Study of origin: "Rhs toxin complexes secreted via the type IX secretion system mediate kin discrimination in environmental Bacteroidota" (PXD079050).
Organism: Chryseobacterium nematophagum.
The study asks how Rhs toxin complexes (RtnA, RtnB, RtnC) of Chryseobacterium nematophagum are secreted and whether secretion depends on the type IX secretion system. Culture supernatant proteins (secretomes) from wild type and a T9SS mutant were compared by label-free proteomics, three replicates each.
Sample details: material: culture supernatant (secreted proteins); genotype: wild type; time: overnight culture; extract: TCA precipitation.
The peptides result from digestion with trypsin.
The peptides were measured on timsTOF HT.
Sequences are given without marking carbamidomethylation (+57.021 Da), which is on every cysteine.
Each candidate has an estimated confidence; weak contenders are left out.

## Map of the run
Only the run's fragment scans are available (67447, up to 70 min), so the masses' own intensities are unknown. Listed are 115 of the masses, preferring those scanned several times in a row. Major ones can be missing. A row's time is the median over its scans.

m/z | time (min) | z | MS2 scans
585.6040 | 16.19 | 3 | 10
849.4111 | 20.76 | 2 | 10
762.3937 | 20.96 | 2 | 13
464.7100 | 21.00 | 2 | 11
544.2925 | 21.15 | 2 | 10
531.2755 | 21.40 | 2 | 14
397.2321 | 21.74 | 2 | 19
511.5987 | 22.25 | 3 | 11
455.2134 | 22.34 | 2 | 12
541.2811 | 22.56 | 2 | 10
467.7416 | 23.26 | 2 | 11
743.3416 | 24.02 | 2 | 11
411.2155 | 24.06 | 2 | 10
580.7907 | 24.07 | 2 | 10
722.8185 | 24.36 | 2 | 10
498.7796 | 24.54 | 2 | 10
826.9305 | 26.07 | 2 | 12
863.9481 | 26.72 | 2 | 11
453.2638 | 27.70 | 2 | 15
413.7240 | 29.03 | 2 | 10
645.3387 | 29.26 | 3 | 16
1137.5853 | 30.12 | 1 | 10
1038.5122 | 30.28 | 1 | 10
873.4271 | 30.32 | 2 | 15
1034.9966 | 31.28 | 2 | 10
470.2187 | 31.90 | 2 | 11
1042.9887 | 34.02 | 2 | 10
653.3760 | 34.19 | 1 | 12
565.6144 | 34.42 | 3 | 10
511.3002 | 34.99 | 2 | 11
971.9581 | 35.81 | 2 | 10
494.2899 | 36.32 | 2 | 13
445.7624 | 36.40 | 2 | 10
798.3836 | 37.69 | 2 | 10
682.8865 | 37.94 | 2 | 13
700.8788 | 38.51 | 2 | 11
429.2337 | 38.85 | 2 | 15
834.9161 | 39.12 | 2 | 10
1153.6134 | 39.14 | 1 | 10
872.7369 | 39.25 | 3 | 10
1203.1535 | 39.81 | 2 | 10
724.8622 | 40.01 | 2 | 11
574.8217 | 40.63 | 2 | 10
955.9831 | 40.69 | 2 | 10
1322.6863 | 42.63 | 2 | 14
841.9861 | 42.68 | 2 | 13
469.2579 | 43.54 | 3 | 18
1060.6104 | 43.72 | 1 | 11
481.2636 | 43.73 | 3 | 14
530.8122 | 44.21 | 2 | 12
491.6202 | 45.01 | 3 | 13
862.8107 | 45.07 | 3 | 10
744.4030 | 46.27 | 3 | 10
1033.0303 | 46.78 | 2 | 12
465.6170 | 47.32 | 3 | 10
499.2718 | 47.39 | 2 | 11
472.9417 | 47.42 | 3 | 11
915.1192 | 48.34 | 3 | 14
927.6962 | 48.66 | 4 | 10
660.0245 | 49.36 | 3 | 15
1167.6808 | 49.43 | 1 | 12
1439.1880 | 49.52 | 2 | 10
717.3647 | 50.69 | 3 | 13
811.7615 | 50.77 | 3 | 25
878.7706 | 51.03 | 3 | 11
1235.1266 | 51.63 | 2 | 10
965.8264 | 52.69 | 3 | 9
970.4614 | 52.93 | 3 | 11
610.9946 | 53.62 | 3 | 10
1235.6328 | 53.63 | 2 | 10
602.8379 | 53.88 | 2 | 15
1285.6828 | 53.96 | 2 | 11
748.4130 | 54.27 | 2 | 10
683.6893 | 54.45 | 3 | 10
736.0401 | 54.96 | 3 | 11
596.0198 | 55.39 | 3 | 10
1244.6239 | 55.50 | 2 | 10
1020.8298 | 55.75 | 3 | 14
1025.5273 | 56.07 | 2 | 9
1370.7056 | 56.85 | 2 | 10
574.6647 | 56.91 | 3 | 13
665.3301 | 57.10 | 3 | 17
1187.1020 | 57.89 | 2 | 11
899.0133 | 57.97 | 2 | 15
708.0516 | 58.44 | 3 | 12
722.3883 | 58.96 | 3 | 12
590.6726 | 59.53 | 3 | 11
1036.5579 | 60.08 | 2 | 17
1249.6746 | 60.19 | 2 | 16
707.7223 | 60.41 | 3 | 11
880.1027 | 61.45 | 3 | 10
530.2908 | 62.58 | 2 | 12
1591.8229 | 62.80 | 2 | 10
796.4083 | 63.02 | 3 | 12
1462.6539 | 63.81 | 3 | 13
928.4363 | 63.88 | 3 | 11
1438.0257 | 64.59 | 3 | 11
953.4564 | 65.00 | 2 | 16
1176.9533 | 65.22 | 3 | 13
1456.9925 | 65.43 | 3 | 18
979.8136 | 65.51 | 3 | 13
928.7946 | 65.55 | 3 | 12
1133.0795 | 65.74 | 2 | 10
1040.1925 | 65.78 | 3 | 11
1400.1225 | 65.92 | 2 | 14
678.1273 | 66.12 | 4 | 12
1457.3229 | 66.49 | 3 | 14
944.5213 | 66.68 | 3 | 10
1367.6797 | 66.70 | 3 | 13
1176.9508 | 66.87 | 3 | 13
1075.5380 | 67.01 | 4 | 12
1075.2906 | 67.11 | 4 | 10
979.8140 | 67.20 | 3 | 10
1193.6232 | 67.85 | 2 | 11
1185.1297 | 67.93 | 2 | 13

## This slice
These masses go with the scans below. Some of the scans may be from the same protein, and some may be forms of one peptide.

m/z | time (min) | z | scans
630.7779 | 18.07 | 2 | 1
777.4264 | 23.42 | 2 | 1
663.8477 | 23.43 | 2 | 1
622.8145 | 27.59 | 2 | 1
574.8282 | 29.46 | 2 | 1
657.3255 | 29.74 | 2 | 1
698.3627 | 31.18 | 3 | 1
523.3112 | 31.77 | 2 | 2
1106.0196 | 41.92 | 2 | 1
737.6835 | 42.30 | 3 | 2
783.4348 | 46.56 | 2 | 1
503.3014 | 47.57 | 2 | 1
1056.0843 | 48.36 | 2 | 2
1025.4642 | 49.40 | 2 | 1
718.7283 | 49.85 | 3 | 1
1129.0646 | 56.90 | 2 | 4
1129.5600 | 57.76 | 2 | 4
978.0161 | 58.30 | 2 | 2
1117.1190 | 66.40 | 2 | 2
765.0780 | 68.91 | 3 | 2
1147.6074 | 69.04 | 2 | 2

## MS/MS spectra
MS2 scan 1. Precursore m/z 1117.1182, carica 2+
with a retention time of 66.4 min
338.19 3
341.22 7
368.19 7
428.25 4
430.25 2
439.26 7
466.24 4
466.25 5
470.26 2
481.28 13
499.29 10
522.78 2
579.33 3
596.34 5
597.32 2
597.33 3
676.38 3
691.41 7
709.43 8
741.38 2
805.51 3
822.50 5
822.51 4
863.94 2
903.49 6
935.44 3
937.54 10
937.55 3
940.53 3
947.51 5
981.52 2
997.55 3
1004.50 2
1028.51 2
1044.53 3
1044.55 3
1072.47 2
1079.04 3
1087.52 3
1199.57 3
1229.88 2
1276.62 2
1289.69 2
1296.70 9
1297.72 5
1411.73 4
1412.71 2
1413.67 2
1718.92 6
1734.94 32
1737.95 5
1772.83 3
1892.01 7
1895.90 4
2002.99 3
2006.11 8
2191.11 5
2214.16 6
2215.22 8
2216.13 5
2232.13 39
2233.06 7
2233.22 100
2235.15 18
Ions assigned:
y2: 338.19
y3: 466.24
y4: 579.33
y7: 940.53
y8: 997.55
y11: 1296.70
y12: 1411.73
y15: 1734.94
y16 2+: 903.49
y18: 2006.11
b3: 341.22
b4: 428.25
b5: 499.29
b6: 596.34
b7: 709.43
b8: 822.51
b9: 937.54
b5-H2O: 481.28
b7-H2O: 691.41
precursor: 2233.22
internal PILD: 439.26
Potential peptides: {"NLLSAPILDPTTGFTLIQYR": 0.99}

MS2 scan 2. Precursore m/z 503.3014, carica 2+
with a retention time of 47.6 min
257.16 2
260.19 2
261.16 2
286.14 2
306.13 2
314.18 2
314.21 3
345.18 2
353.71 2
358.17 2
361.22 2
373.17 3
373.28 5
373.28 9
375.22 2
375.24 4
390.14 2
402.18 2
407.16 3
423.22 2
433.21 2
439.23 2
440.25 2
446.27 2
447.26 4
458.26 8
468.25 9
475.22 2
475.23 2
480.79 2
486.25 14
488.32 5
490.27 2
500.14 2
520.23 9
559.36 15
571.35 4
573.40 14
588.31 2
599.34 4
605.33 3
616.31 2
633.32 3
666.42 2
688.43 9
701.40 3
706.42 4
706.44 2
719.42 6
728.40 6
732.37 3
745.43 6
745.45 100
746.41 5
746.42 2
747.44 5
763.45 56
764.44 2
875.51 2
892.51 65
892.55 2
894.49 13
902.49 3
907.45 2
Ions assigned:
y3: 373.28
y5: 573.40
y6: 688.43
y7: 745.45
y8: 892.51
b2: 261.16
b4: 433.21
b5: 520.23
b6: 633.32
b7: 746.41
b6-NH3: 616.31
b7-H2O: 728.40
a6: 605.33
internal SLL: 314.21
internal GN[+0.9840]SL: 373.17
internal FGN[+0.9840]S: 407.16
Potential peptides: {"IFGN[+0.9840]SLLLK": 0.99}

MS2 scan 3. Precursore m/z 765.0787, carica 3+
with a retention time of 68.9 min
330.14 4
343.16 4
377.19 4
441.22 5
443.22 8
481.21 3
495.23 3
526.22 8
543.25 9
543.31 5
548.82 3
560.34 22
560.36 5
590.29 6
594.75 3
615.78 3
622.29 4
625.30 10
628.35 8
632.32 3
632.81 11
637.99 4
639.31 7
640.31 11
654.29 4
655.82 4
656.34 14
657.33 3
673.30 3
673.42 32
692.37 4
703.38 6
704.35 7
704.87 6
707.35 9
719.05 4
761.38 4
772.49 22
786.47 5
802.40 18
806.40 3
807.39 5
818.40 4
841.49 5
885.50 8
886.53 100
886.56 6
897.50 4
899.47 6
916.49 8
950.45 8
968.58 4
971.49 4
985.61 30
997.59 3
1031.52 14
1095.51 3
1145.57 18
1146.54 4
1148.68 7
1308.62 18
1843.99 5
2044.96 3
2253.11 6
Ions assigned:
y5: 560.34
y6: 673.42
y7: 772.49
y8: 886.53
y9: 985.61
y10: 1148.68
b5: 543.25
b6: 656.34
b8: 916.49
b9: 1031.52
b10: 1145.57
b11: 1308.62
y5-NH3: 543.31
y9-NH3: 968.58
b5-NH3: 526.22
b6-NH3: 639.31
b8-NH3: 899.47
a6: 628.35
internal LDN: 343.16
internal SNQI: 443.22
Potential peptides: {"NVSNQIFLDNYVNVLNSLVK": 0.99}

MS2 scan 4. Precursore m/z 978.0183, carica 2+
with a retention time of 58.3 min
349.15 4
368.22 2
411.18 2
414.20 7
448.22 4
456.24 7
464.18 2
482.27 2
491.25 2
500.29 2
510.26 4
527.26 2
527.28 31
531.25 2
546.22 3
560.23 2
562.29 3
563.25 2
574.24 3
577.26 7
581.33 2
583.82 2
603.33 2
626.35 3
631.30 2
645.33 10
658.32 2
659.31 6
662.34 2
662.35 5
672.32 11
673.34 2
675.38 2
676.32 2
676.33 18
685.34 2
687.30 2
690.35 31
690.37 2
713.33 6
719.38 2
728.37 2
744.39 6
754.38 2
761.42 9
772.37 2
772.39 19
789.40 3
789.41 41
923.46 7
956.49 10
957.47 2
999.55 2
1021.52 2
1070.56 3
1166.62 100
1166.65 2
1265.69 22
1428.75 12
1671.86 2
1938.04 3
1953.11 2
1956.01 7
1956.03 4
Ions assigned:
y9: 956.49
y11: 1166.62
y11 2+: 583.82
y12: 1265.69
y13: 1428.75
b4: 456.24
b5: 527.28
b6: 690.35
b7: 789.41
b9: 999.55
b5-NH3: 510.26
b7-NH3: 772.39
a6: 662.35
a7: 761.42
internal NAY: 349.15
internal NAYV: 448.22
Potential peptides: {"DLINAYVPIPAEASAWPK": 0.90}

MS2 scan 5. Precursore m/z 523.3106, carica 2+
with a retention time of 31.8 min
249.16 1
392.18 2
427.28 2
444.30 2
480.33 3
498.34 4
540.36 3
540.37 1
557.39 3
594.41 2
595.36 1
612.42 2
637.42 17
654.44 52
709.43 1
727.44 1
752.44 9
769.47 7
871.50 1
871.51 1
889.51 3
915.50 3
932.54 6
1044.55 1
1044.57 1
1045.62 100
Ions assigned:
y3: 444.30
y4: 557.39
y5: 654.44
y6: 769.47
y7: 932.54
b3: 392.18
b7: 871.50
y3-NH3: 427.28
y4-NH3: 540.36
y5-NH3: 637.42
y6-NH3: 752.44
y7-NH3: 915.50
a2: 249.16
precursor: 1045.62
internal PLLR: 480.33
Potential peptides: {"LYDPLLRR": 0.50, "LYDPILRR": 0.50}

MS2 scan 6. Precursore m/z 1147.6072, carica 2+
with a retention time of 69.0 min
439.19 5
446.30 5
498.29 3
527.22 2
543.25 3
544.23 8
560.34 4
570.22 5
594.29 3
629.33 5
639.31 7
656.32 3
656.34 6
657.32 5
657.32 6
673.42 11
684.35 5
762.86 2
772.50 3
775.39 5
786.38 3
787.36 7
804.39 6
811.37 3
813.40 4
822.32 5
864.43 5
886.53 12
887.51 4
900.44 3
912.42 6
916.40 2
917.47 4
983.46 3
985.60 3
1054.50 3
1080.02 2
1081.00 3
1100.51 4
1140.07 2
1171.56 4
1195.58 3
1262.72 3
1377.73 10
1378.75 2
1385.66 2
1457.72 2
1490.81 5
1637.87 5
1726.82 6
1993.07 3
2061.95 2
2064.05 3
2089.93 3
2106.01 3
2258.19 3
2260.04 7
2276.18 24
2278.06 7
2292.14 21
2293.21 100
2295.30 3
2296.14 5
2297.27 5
Ions assigned:
y4: 446.30
y5: 560.34
y6: 673.42
y7: 772.50
y8: 886.53
y9: 985.60
y11: 1262.72
y12: 1377.73
y13: 1490.81
y14: 1637.87
b5: 544.23
b6: 657.32
b7: 804.39
b8: 917.47
y18-NH3: 2064.05
b5-NH3: 527.22
b6-H2O: 639.31
b7-H2O: 786.38
b7-NH3: 787.36
b8-NH3: 900.44
Potential peptides: {"NVSNQ[+0.9840]IFLDNYVNVLNSLVK": 0.50, "N[+0.9840]VSNQIFLDNYVNVLNSLVK": 0.30, "NVSN[+0.9840]QIFLDNYVNVLNSLVK": 0.15}

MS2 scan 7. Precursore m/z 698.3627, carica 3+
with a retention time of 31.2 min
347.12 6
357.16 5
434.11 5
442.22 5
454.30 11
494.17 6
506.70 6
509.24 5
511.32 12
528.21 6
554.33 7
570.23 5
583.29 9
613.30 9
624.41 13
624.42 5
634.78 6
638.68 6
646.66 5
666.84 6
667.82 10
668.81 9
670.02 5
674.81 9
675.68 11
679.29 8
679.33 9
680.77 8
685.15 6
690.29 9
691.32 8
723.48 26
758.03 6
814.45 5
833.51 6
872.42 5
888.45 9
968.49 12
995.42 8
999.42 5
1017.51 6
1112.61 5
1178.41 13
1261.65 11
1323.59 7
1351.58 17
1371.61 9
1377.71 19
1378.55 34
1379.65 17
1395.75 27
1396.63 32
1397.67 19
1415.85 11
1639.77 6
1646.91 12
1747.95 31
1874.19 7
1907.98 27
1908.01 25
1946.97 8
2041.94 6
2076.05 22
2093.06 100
Ions assigned:
y4: 454.30
y5: 511.32
y6: 624.41
y7: 723.48
y13: 1415.85
y15: 1646.91
y16: 1747.95
y17: 1907.98
b9: 999.42
b15: 1639.77
b18: 1946.97
precursor: 2093.06
Potential peptides: {"ANCTACHALDKQVIGPPLK": 0.99}

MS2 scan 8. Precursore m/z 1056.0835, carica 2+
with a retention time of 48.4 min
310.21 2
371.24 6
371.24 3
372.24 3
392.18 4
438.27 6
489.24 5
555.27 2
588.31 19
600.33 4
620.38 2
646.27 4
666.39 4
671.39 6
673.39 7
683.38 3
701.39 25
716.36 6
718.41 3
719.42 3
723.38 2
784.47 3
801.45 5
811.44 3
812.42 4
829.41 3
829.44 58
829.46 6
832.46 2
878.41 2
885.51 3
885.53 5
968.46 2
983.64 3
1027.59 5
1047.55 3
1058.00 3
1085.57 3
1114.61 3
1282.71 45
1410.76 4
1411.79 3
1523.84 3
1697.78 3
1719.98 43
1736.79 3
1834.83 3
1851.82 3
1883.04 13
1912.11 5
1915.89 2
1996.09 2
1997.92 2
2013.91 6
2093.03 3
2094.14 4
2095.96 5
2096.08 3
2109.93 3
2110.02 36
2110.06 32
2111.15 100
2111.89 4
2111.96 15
Ions assigned:
y3: 371.24
y6: 671.39
y7: 784.47
y8: 885.51
y10: 1027.59
y11: 1114.61
y13: 1282.71
y14: 1410.76
y15: 1523.84
y17: 1719.98
y18: 1883.04
b3: 392.18
b4: 489.24
b5: 588.31
b6: 701.39
b7: 829.44
b6-H2O: 683.38
b7-H2O: 811.44
b7-NH3: 812.42
a6: 673.39
a7: 801.45
precursor-NH3 2+: 1047.55
precursor: 2111.15
internal PVL: 310.21
internal PVLQ: 438.27
Potential peptides: {"LDYPVLQPASAATINSVPVR": 0.99}

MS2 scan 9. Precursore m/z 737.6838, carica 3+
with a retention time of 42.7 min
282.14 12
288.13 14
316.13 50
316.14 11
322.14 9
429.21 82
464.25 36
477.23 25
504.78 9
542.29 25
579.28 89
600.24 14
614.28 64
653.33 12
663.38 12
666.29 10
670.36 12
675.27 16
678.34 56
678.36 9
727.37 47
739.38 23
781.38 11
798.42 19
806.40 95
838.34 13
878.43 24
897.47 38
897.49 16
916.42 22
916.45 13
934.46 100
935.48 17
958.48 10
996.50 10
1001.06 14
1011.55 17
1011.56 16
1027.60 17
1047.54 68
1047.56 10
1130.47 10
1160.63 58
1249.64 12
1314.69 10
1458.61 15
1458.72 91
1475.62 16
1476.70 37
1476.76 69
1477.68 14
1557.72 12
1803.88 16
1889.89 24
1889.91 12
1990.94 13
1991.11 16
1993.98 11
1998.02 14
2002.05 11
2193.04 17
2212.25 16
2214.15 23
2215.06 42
Ions assigned:
y4: 477.23
y5: 614.28
y6: 727.37
y8: 897.47
y16: 1889.89
y17: 1990.94
b3: 322.14
b6: 675.27
y12-H2O 2+: 678.34
Potential peptides: {"GYTSHEYFSEIGIIHMNGR": 0.90}
Probable co-eluting peptide: WELLQQVDTSTR, charge 2, m/z 738.38; its peaks: b2 316.13, b3 429.21, y4 464.25, y5 579.28, b5 670.36, b6 798.42, y7 806.40, y8 934.46, y9 1047.54, y10 1160.63

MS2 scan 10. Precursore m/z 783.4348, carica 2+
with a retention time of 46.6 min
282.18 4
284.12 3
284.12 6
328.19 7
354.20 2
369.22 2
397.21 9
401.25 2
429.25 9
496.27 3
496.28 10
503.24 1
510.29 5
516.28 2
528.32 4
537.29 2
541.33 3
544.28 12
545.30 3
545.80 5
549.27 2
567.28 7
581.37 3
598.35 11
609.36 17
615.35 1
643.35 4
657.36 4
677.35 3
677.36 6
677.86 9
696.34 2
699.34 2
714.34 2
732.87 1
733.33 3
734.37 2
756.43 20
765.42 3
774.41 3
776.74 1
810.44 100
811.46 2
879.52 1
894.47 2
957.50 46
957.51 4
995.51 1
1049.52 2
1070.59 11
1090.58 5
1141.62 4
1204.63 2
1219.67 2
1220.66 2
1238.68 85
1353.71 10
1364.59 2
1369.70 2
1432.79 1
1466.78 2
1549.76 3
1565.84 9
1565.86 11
Ions assigned:
y5: 541.33
y6: 598.35
y8: 810.44
y9: 957.50
y10: 1070.59
y11: 1141.62
y12: 1238.68
y13: 1353.71
y13 2+: 677.36
y14: 1466.78
b3: 328.19
b5: 496.28
b6: 609.36
b7: 756.43
y8-NH3 2+: 397.21
y12-H2O: 1220.66
a6: 581.37
precursor: 1565.86
internal DPA: 284.12
internal PALF: 429.25
internal PDGPVT: 567.28
y13 2+ iso1: 677.86
Potential peptides: {"VIDPALFPDGPVTPK": 0.99}

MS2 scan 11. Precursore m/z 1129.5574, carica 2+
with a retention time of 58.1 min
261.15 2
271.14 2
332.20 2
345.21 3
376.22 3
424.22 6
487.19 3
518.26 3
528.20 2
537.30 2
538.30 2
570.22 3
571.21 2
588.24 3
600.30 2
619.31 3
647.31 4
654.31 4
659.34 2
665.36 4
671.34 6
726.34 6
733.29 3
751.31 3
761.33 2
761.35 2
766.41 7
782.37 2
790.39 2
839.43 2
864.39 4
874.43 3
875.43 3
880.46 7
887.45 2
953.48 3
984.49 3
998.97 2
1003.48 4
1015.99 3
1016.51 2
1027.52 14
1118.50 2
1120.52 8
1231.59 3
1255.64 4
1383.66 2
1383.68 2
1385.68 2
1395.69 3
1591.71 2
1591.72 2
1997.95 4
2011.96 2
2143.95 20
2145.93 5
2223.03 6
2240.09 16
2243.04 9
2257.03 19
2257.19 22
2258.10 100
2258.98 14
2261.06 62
Ions assigned:
y2: 261.15
y3: 424.22
y4: 537.30
y5: 665.36
y6: 766.41
y7: 880.46
y8: 1027.52
y10: 1255.64
b3: 332.20
b5: 518.26
b6: 647.31
b7: 761.35
b8: 874.43
b9: 1003.48
b10: 1118.50
b11: 1231.59
b17: 1997.95
y10-H2O 2+: 619.31
precursor: 2258.10
Potential peptides: {"FLAADENIQ[+0.9840]DIFNTQIYNK": 0.85, "FLAADEN[+0.9840]IQDIFNTQIYNK": 0.10}

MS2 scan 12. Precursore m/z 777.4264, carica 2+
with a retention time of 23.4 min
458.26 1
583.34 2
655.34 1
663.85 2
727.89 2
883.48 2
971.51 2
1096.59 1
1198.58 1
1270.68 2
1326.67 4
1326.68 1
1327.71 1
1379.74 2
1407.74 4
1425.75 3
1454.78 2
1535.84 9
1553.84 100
Ions assigned:
y4: 583.34
y7: 883.48
y10: 1096.59
y12: 1326.68
y12 2+: 663.85
y13: 1454.78
y13 2+: 727.89
b4: 458.26
b10: 971.51
b12: 1270.68
b13: 1407.74
a13: 1379.74
precursor: 1553.84
Potential peptides: {"VKTEGGVGKDWLHK": 0.99}

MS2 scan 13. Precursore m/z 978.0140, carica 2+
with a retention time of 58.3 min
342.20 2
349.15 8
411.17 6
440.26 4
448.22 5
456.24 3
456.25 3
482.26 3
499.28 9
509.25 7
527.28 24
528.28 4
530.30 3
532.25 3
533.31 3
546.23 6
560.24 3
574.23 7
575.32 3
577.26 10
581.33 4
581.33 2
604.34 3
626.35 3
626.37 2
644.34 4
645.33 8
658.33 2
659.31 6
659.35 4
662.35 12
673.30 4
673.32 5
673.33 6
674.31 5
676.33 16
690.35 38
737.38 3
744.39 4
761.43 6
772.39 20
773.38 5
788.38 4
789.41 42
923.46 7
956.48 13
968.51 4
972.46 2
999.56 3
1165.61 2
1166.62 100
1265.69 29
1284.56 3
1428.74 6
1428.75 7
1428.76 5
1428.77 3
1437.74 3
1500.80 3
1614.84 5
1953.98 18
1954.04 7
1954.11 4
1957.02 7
Same precursor as scan 4 and at about the same time. Recurring here: that scan's b5, b6, b7, b9, y9, y11, y12 and y13.
Ions assigned:
y6: 659.35
y7: 788.38
y9: 956.48
y11: 1166.62
y12: 1265.69
y13: 1428.75
b3: 342.20
b4: 456.25
b5: 527.28
b6: 690.35
b7: 789.41
b9: 999.56
b6-NH3: 673.32
b7-NH3: 772.39
b14-NH3: 1437.74
a6: 662.35
internal NAY: 349.15
internal NAYV: 448.22
Potential peptides: {"DLINAYVPIPAEASAWPK": 0.90}

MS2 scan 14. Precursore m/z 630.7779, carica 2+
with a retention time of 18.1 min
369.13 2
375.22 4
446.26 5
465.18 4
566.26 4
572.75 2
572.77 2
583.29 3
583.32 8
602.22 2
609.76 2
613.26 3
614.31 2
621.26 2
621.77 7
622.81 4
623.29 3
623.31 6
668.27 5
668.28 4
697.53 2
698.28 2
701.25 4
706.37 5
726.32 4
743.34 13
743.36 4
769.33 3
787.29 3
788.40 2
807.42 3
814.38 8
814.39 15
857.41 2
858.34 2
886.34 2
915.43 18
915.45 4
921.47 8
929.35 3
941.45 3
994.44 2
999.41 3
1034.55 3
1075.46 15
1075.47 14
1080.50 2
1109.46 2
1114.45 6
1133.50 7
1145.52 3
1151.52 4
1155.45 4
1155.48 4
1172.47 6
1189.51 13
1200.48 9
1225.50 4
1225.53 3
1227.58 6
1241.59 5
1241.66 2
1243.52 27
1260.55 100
Compared with scan 7, the neutral mass is about 832.53 Da lighter. Shared peaks include that scan's b9. Moved by the same mass: scan 7's b18 to 1114.45 (b10 here), y13 to 583.32 (y5 here), y15 to 814.39 (y7 here), y16 to 915.43 (y8 here), y17 to 1075.47 (y9 here).
Ions assigned:
y3: 375.22
y4: 446.26
y5: 583.32
y6: 743.34
y7: 814.39
y8: 915.43
y9: 1075.47
y10: 1189.51
b8: 886.34
b9: 999.41
b10: 1114.45
y6-NH3: 726.32
y10-NH3: 1172.47
a8: 858.34
precursor-H2O 2+: 621.77
precursor: 1260.55
internal ACH: 369.13
Potential peptides: {"ANCTACHALDK": 0.99}

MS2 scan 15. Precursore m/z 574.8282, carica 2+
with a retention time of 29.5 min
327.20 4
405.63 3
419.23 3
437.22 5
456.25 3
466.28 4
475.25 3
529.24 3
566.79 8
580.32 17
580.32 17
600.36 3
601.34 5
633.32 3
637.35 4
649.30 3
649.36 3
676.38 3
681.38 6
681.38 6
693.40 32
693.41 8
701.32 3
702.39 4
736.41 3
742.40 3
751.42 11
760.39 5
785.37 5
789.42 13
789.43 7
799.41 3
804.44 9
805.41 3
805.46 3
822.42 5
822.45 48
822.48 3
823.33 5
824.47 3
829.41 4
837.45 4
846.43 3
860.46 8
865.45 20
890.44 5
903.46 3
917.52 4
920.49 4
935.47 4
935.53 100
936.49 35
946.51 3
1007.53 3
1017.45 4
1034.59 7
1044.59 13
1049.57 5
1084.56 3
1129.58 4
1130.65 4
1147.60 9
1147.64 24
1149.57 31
Ions assigned:
y3: 466.28
y4: 580.32
y5: 693.40
y6: 822.45
y7: 935.53
y8: 1034.59
b3: 327.20
b4: 456.25
b7: 846.43
y5-NH3: 676.38
y6-H2O: 804.44
y6-NH3: 805.41
y7-H2O: 917.52
b7-NH3: 829.41
Potential peptides: {"NVLEINYKR": 0.99}
Probable co-eluting peptide: AAFASTLQNAR, charge 2, m/z 575.31; its peaks: y5 601.34, y6 702.39, y7 789.42, y8 860.46, y9 1007.53

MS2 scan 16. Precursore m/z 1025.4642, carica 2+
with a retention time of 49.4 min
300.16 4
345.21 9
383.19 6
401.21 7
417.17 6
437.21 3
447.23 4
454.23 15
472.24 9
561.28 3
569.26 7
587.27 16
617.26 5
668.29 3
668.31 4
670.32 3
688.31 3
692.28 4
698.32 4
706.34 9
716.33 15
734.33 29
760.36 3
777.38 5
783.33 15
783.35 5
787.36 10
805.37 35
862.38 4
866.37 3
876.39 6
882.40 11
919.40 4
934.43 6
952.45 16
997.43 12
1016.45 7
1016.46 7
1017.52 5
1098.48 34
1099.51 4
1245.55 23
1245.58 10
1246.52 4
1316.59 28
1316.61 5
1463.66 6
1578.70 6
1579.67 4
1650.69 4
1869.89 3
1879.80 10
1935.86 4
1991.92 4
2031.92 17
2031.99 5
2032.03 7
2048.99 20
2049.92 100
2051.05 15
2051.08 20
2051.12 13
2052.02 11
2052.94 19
Ions assigned:
y3: 345.21
y5: 668.31
y6: 783.33
y7: 882.40
y8: 997.43
y9: 1098.48
y10: 1245.55
y11: 1316.59
y12: 1463.66
y13: 1578.70
y16: 1879.80
b3: 300.16
b4: 401.21
b5: 472.24
b6: 587.27
b7: 734.33
b8: 805.37
b9: 952.45
b4-H2O: 383.19
b5-H2O: 454.23
b6-H2O: 569.26
b7-H2O: 716.33
b8-H2O: 787.36
b9-H2O: 934.43
a7: 706.34
a8: 777.38
precursor-H2O 2+: 1016.45
precursor: 2049.92
internal ETAD: 417.17
Potential peptides: {"GIETADFAFTDVDCYTPK": 0.99}

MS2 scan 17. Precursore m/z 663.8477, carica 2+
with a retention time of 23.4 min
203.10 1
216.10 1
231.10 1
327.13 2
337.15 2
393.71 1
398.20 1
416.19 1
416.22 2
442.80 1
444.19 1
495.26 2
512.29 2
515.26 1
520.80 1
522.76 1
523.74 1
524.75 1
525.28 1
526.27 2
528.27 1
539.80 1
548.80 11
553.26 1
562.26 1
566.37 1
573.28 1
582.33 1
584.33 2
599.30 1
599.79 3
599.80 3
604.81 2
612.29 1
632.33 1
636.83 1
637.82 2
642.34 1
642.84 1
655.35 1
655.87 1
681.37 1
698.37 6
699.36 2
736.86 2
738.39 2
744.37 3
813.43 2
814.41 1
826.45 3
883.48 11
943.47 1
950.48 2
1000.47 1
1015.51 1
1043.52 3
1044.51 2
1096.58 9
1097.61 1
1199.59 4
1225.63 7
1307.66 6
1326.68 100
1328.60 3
Compared with scan 12, this peptide measures about 227.16 Da lighter. Shared peaks include scan 12's y7 and y10. Moved by the same mass: scan 12's b4 to 231.10 (b2 here), b10 to 744.37 (b8 here), b12 to 1043.52 (b10 here).
Ions assigned:
y5: 698.37
y6: 826.45
y7: 883.48
y10: 1096.58
y10 2+: 548.80
y11: 1225.63
b2: 231.10
b8: 744.37
b10: 1043.52
y10-H2O 2+: 539.80
y11-NH3 2+: 604.81
b4-H2O: 327.13
b7-NH3: 612.29
a2: 203.10
precursor: 1326.68
Potential peptides: {"TEGGVGKDWLHK": 0.99}

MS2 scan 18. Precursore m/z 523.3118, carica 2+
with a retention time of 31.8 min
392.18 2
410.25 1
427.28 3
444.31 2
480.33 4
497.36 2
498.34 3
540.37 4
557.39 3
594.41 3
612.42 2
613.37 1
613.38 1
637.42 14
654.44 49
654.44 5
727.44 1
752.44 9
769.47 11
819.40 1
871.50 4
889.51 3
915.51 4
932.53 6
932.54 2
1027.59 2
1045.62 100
Ions assigned:
y3: 444.31
y4: 557.39
y5: 654.44
y6: 769.47
y7: 932.53
b3: 392.18
b7: 871.50
y3-NH3: 427.28
y4-NH3: 540.37
y5-NH3: 637.42
y6-NH3: 752.44
y7-NH3: 915.51
precursor: 1045.62
internal PLLR: 480.33
Potential peptides: {"LYDPLLRR": 0.50, "LYDPILRR": 0.50}

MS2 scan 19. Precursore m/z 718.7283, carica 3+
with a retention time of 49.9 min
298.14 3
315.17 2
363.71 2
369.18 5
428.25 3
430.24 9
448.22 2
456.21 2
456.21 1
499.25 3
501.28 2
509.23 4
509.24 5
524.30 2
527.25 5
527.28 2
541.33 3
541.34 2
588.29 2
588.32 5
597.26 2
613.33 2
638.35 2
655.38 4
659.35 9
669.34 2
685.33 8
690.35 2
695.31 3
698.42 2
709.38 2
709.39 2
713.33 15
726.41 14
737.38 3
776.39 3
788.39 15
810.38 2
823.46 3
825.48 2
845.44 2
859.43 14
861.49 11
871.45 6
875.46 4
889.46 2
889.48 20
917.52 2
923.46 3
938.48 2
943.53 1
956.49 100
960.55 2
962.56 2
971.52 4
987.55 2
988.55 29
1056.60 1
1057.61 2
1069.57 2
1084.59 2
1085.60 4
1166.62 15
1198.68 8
Relative to scan 4, this peptide measures about 199.14 Da heavier. Shared peaks include that scan's y9 and y11. Shifted by that mass: scan 4's b4 to 655.38 (b6 here), b5 to 726.41 (b7 here), b6 to 889.48 (b8 here), b7 to 988.55 (b9 here), b9 to 1198.68 (b11 here).
Ions assigned:
y3: 430.24
y4: 501.28
y5: 588.32
y6: 659.35
y7: 788.39
y8: 859.43
y9: 956.49
y10: 1069.57
y11: 1166.62
b3: 315.17
b4: 428.25
b5: 541.33
b6: 655.38
b7: 726.41
b7 2+: 363.71
b8: 889.48
b9: 988.55
b10: 1085.60
b11: 1198.68
y9-H2O: 938.48
b3-NH3: 298.14
b5-NH3: 524.30
b6-NH3: 638.35
b7-NH3: 709.39
b9-NH3: 971.52
a7: 698.42
a8: 861.49
a9: 960.55
a10: 1057.61
internal PAEA: 369.18
internal NAYV: 448.22
internal PAEAS: 456.21
internal PAEASA: 527.25
Potential peptides: {"AKDLINAYVPIPAEASAWPK": 0.99}

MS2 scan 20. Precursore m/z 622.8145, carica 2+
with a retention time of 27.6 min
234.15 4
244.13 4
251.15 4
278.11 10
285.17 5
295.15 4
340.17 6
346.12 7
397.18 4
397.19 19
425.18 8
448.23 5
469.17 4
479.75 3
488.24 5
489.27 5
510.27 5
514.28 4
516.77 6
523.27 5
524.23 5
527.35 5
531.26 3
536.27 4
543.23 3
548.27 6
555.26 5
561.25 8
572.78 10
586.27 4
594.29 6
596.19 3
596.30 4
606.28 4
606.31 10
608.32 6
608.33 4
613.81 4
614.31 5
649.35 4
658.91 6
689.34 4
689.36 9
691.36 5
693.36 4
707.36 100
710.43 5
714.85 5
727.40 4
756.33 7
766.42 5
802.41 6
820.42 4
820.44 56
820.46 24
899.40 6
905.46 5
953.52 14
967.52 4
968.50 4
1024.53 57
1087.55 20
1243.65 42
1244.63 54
Ions assigned:
y2: 234.15
y5: 606.31
y6: 707.36
y7: 820.44
y8: 967.52
y9: 1024.53
y10 2+: 594.29
b3: 278.11
b4: 425.18
y5-NH3 2+: 295.15
y6-H2O: 689.34
precursor-H2O 2+: 613.81
precursor-NH3 2+: 614.31
precursor: 1244.63
Potential peptides: {"GYGFITEDKSK": 0.99}

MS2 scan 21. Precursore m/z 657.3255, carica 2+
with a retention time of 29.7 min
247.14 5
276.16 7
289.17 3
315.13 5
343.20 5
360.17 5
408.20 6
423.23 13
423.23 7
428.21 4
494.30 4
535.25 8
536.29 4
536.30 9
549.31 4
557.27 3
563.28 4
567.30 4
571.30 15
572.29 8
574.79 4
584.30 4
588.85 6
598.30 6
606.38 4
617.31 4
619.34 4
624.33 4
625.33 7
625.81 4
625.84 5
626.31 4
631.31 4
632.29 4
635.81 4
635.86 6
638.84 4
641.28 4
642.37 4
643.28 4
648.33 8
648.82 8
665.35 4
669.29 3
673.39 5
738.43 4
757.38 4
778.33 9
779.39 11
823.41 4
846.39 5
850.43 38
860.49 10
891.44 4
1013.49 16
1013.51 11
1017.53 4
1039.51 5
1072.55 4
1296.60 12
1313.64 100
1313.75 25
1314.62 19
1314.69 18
Ions assigned:
y2: 276.16
y3: 423.23
y4: 536.30
y5: 665.35
y6: 779.39
y7: 850.43
y8: 1013.49
y9 2+: 571.30
b5: 535.25
b7: 778.33
y5-NH3: 648.33
precursor: 1313.64
internal ANEI: 428.21
Potential peptides: {"GDKYANEIFEK": 0.99}

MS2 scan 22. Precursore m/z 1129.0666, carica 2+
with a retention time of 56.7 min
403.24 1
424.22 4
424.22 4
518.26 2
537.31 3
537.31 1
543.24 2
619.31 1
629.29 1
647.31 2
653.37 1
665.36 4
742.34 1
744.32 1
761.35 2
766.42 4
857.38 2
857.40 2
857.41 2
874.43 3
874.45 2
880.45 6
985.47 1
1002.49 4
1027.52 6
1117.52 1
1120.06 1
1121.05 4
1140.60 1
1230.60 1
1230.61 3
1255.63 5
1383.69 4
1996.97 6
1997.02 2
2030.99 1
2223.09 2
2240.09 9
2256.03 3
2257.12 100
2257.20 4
Compared with scan 11, this peptide measures about 0.98 Da lighter. Shared peaks include scan 11's b8, y3, y4, y5, y6, y7, y8 and y10. Moved by the same mass: scan 11's b9 to 1002.49, b10 to 1117.52, b11 to 1230.60, b17 to 1996.97.
Ions assigned:
y3: 424.22
y4: 537.31
y5: 665.36
y6: 766.42
y7: 880.45
y8: 1027.52
y9: 1140.60
y10: 1255.63
y11: 1383.69
b4: 403.24
b5: 518.26
b6: 647.31
b7: 761.35
b8: 874.43
b9: 1002.49
b10: 1117.52
b11: 1230.60
b17: 1996.97
y10-H2O 2+: 619.31
b6-H2O: 629.29
b7-NH3: 744.32
b8-NH3: 857.40
b9-NH3: 985.47
precursor-H2O 2+: 1120.06
precursor: 2257.12
Potential peptides: {"FLAADENIQDIFNTQIYNK": 0.99}

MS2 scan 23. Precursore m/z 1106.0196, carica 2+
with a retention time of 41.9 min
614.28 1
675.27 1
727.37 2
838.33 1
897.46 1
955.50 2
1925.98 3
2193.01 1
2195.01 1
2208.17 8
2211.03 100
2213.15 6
Same neutral mass as scan 9, in a different charge state. The peaks in common include that scan's b6, y5, y6 and y8.
Ions assigned:
y5: 614.28
y6: 727.37
y8: 897.46
b6: 675.27
b7: 838.33
precursor: 2211.03
Potential peptides: {"GYTSHEYFSEIGIIHMNGR": 0.90}

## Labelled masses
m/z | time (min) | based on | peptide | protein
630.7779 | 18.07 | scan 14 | ANCTACHALDK | Quinol:cytochrome C oxidoreductase (A0A3M7TBV7)
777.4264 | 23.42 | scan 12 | VKTEGGVGKDWLHK | Quinol:cytochrome C oxidoreductase (A0A3M7TBV7)
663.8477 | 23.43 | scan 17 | TEGGVGKDWLHK | Quinol:cytochrome C oxidoreductase (A0A3M7TBV7)
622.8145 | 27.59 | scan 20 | GYGFITEDKSK | Cold shock domain-containing protein (A0A3M7THD4)
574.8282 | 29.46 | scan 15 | NVLEINYKR | Protein glutaminase domain-containing protein (A0A3M7LAZ4)
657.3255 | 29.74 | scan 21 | GDKYANEIFEK | Quinol:cytochrome C oxidoreductase (A0A3M7TBV7)
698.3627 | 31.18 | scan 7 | ANCTACHALDKQVIGPPLK | Quinol:cytochrome C oxidoreductase (A0A3M7TBV7)
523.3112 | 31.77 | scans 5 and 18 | LYDPLLRR (I or L uncertain) | Teneurin-like YD-shell domain-containing protein (A0A3M7LBY0)
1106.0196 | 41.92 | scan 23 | GYTSHEYFSEIGIIHMNGR | Teneurin-like YD-shell domain-containing protein (A0A3M7LBY0)
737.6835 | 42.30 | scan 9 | GYTSHEYFSEIGIIHMNGR | Teneurin-like YD-shell domain-containing protein (A0A3M7LBY0)
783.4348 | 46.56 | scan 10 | VIDPALFPDGPVTPK | Protein glutaminase domain-containing protein (A0A3M7LAZ4)
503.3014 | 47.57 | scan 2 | IFGN[+0.9840]SLLLK | SusD/RagB family nutrient-binding outer membrane lipoprotein (A0A3M7L8W0)
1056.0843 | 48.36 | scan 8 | LDYPVLQPASAATINSVPVR | SusD/RagB family nutrient-binding outer membrane lipoprotein (A0A3M7L8W0)
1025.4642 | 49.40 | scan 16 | GIETADFAFTDVDCYTPK | Protein glutaminase domain-containing protein (A0A3M7LAZ4)
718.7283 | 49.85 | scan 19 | AKDLINAYVPIPAEASAWPK | SusD/RagB family nutrient-binding outer membrane lipoprotein (A0A3M7L8W0)
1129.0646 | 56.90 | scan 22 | FLAADENIQDIFNTQIYNK | Teneurin-like YD-shell domain-containing protein (A0A3M7LBY0)
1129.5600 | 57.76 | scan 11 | FLAADENIQ[+0.9840]DIFNTQIYNK (site uncertain) | Teneurin-like YD-shell domain-containing protein (A0A3M7LBY0)
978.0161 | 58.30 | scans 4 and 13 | DLINAYVPIPAEASAWPK | SusD/RagB family nutrient-binding outer membrane lipoprotein (A0A3M7L8W0)
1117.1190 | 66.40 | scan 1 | NLLSAPILDPTTGFTLIQYR | Carboxypeptidase regulatory-like domain-containing protein (A0A3M7LF85)
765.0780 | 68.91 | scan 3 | NVSNQIFLDNYVNVLNSLVK | SusD/RagB family nutrient-binding outer membrane lipoprotein (A0A3M7L8W0)
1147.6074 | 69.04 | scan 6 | NVSNQ[+0.9840]IFLDNYVNVLNSLVK (site uncertain) | SusD/RagB family nutrient-binding outer membrane lipoprotein (A0A3M7L8W0)

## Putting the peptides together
- Scans 2, 3, 4, 6, 8, 13 and 19: 5 peptides of SusD/RagB family nutrient-binding outer membrane lipoprotein (D1632_16905, A0A3M7L8W0). These scans cover residues 83-122, 215-223 and 427-446 of its 482 residues.
- Scans 5, 9, 11, 18, 22 and 23: 3 peptides of Teneurin-like YD-shell domain-containing protein (D1632_10710, A0A3M7LBY0). These scans cover residues 1155-1200 of its 1336 residues.
- Scans 7, 12, 14, 17 and 21: 5 peptides of Quinol:cytochrome C oxidoreductase (D1631_02605, A0A3M7TBV7). These scans cover residues 41-59, 65-78 and 90-100 of its 452 residues.
- Scans 10, 15 and 16: 3 peptides of Protein glutaminase domain-containing protein (D1632_06030, A0A3M7LAZ4). These scans cover residues 132-146 and 155-181 of its 231 residues.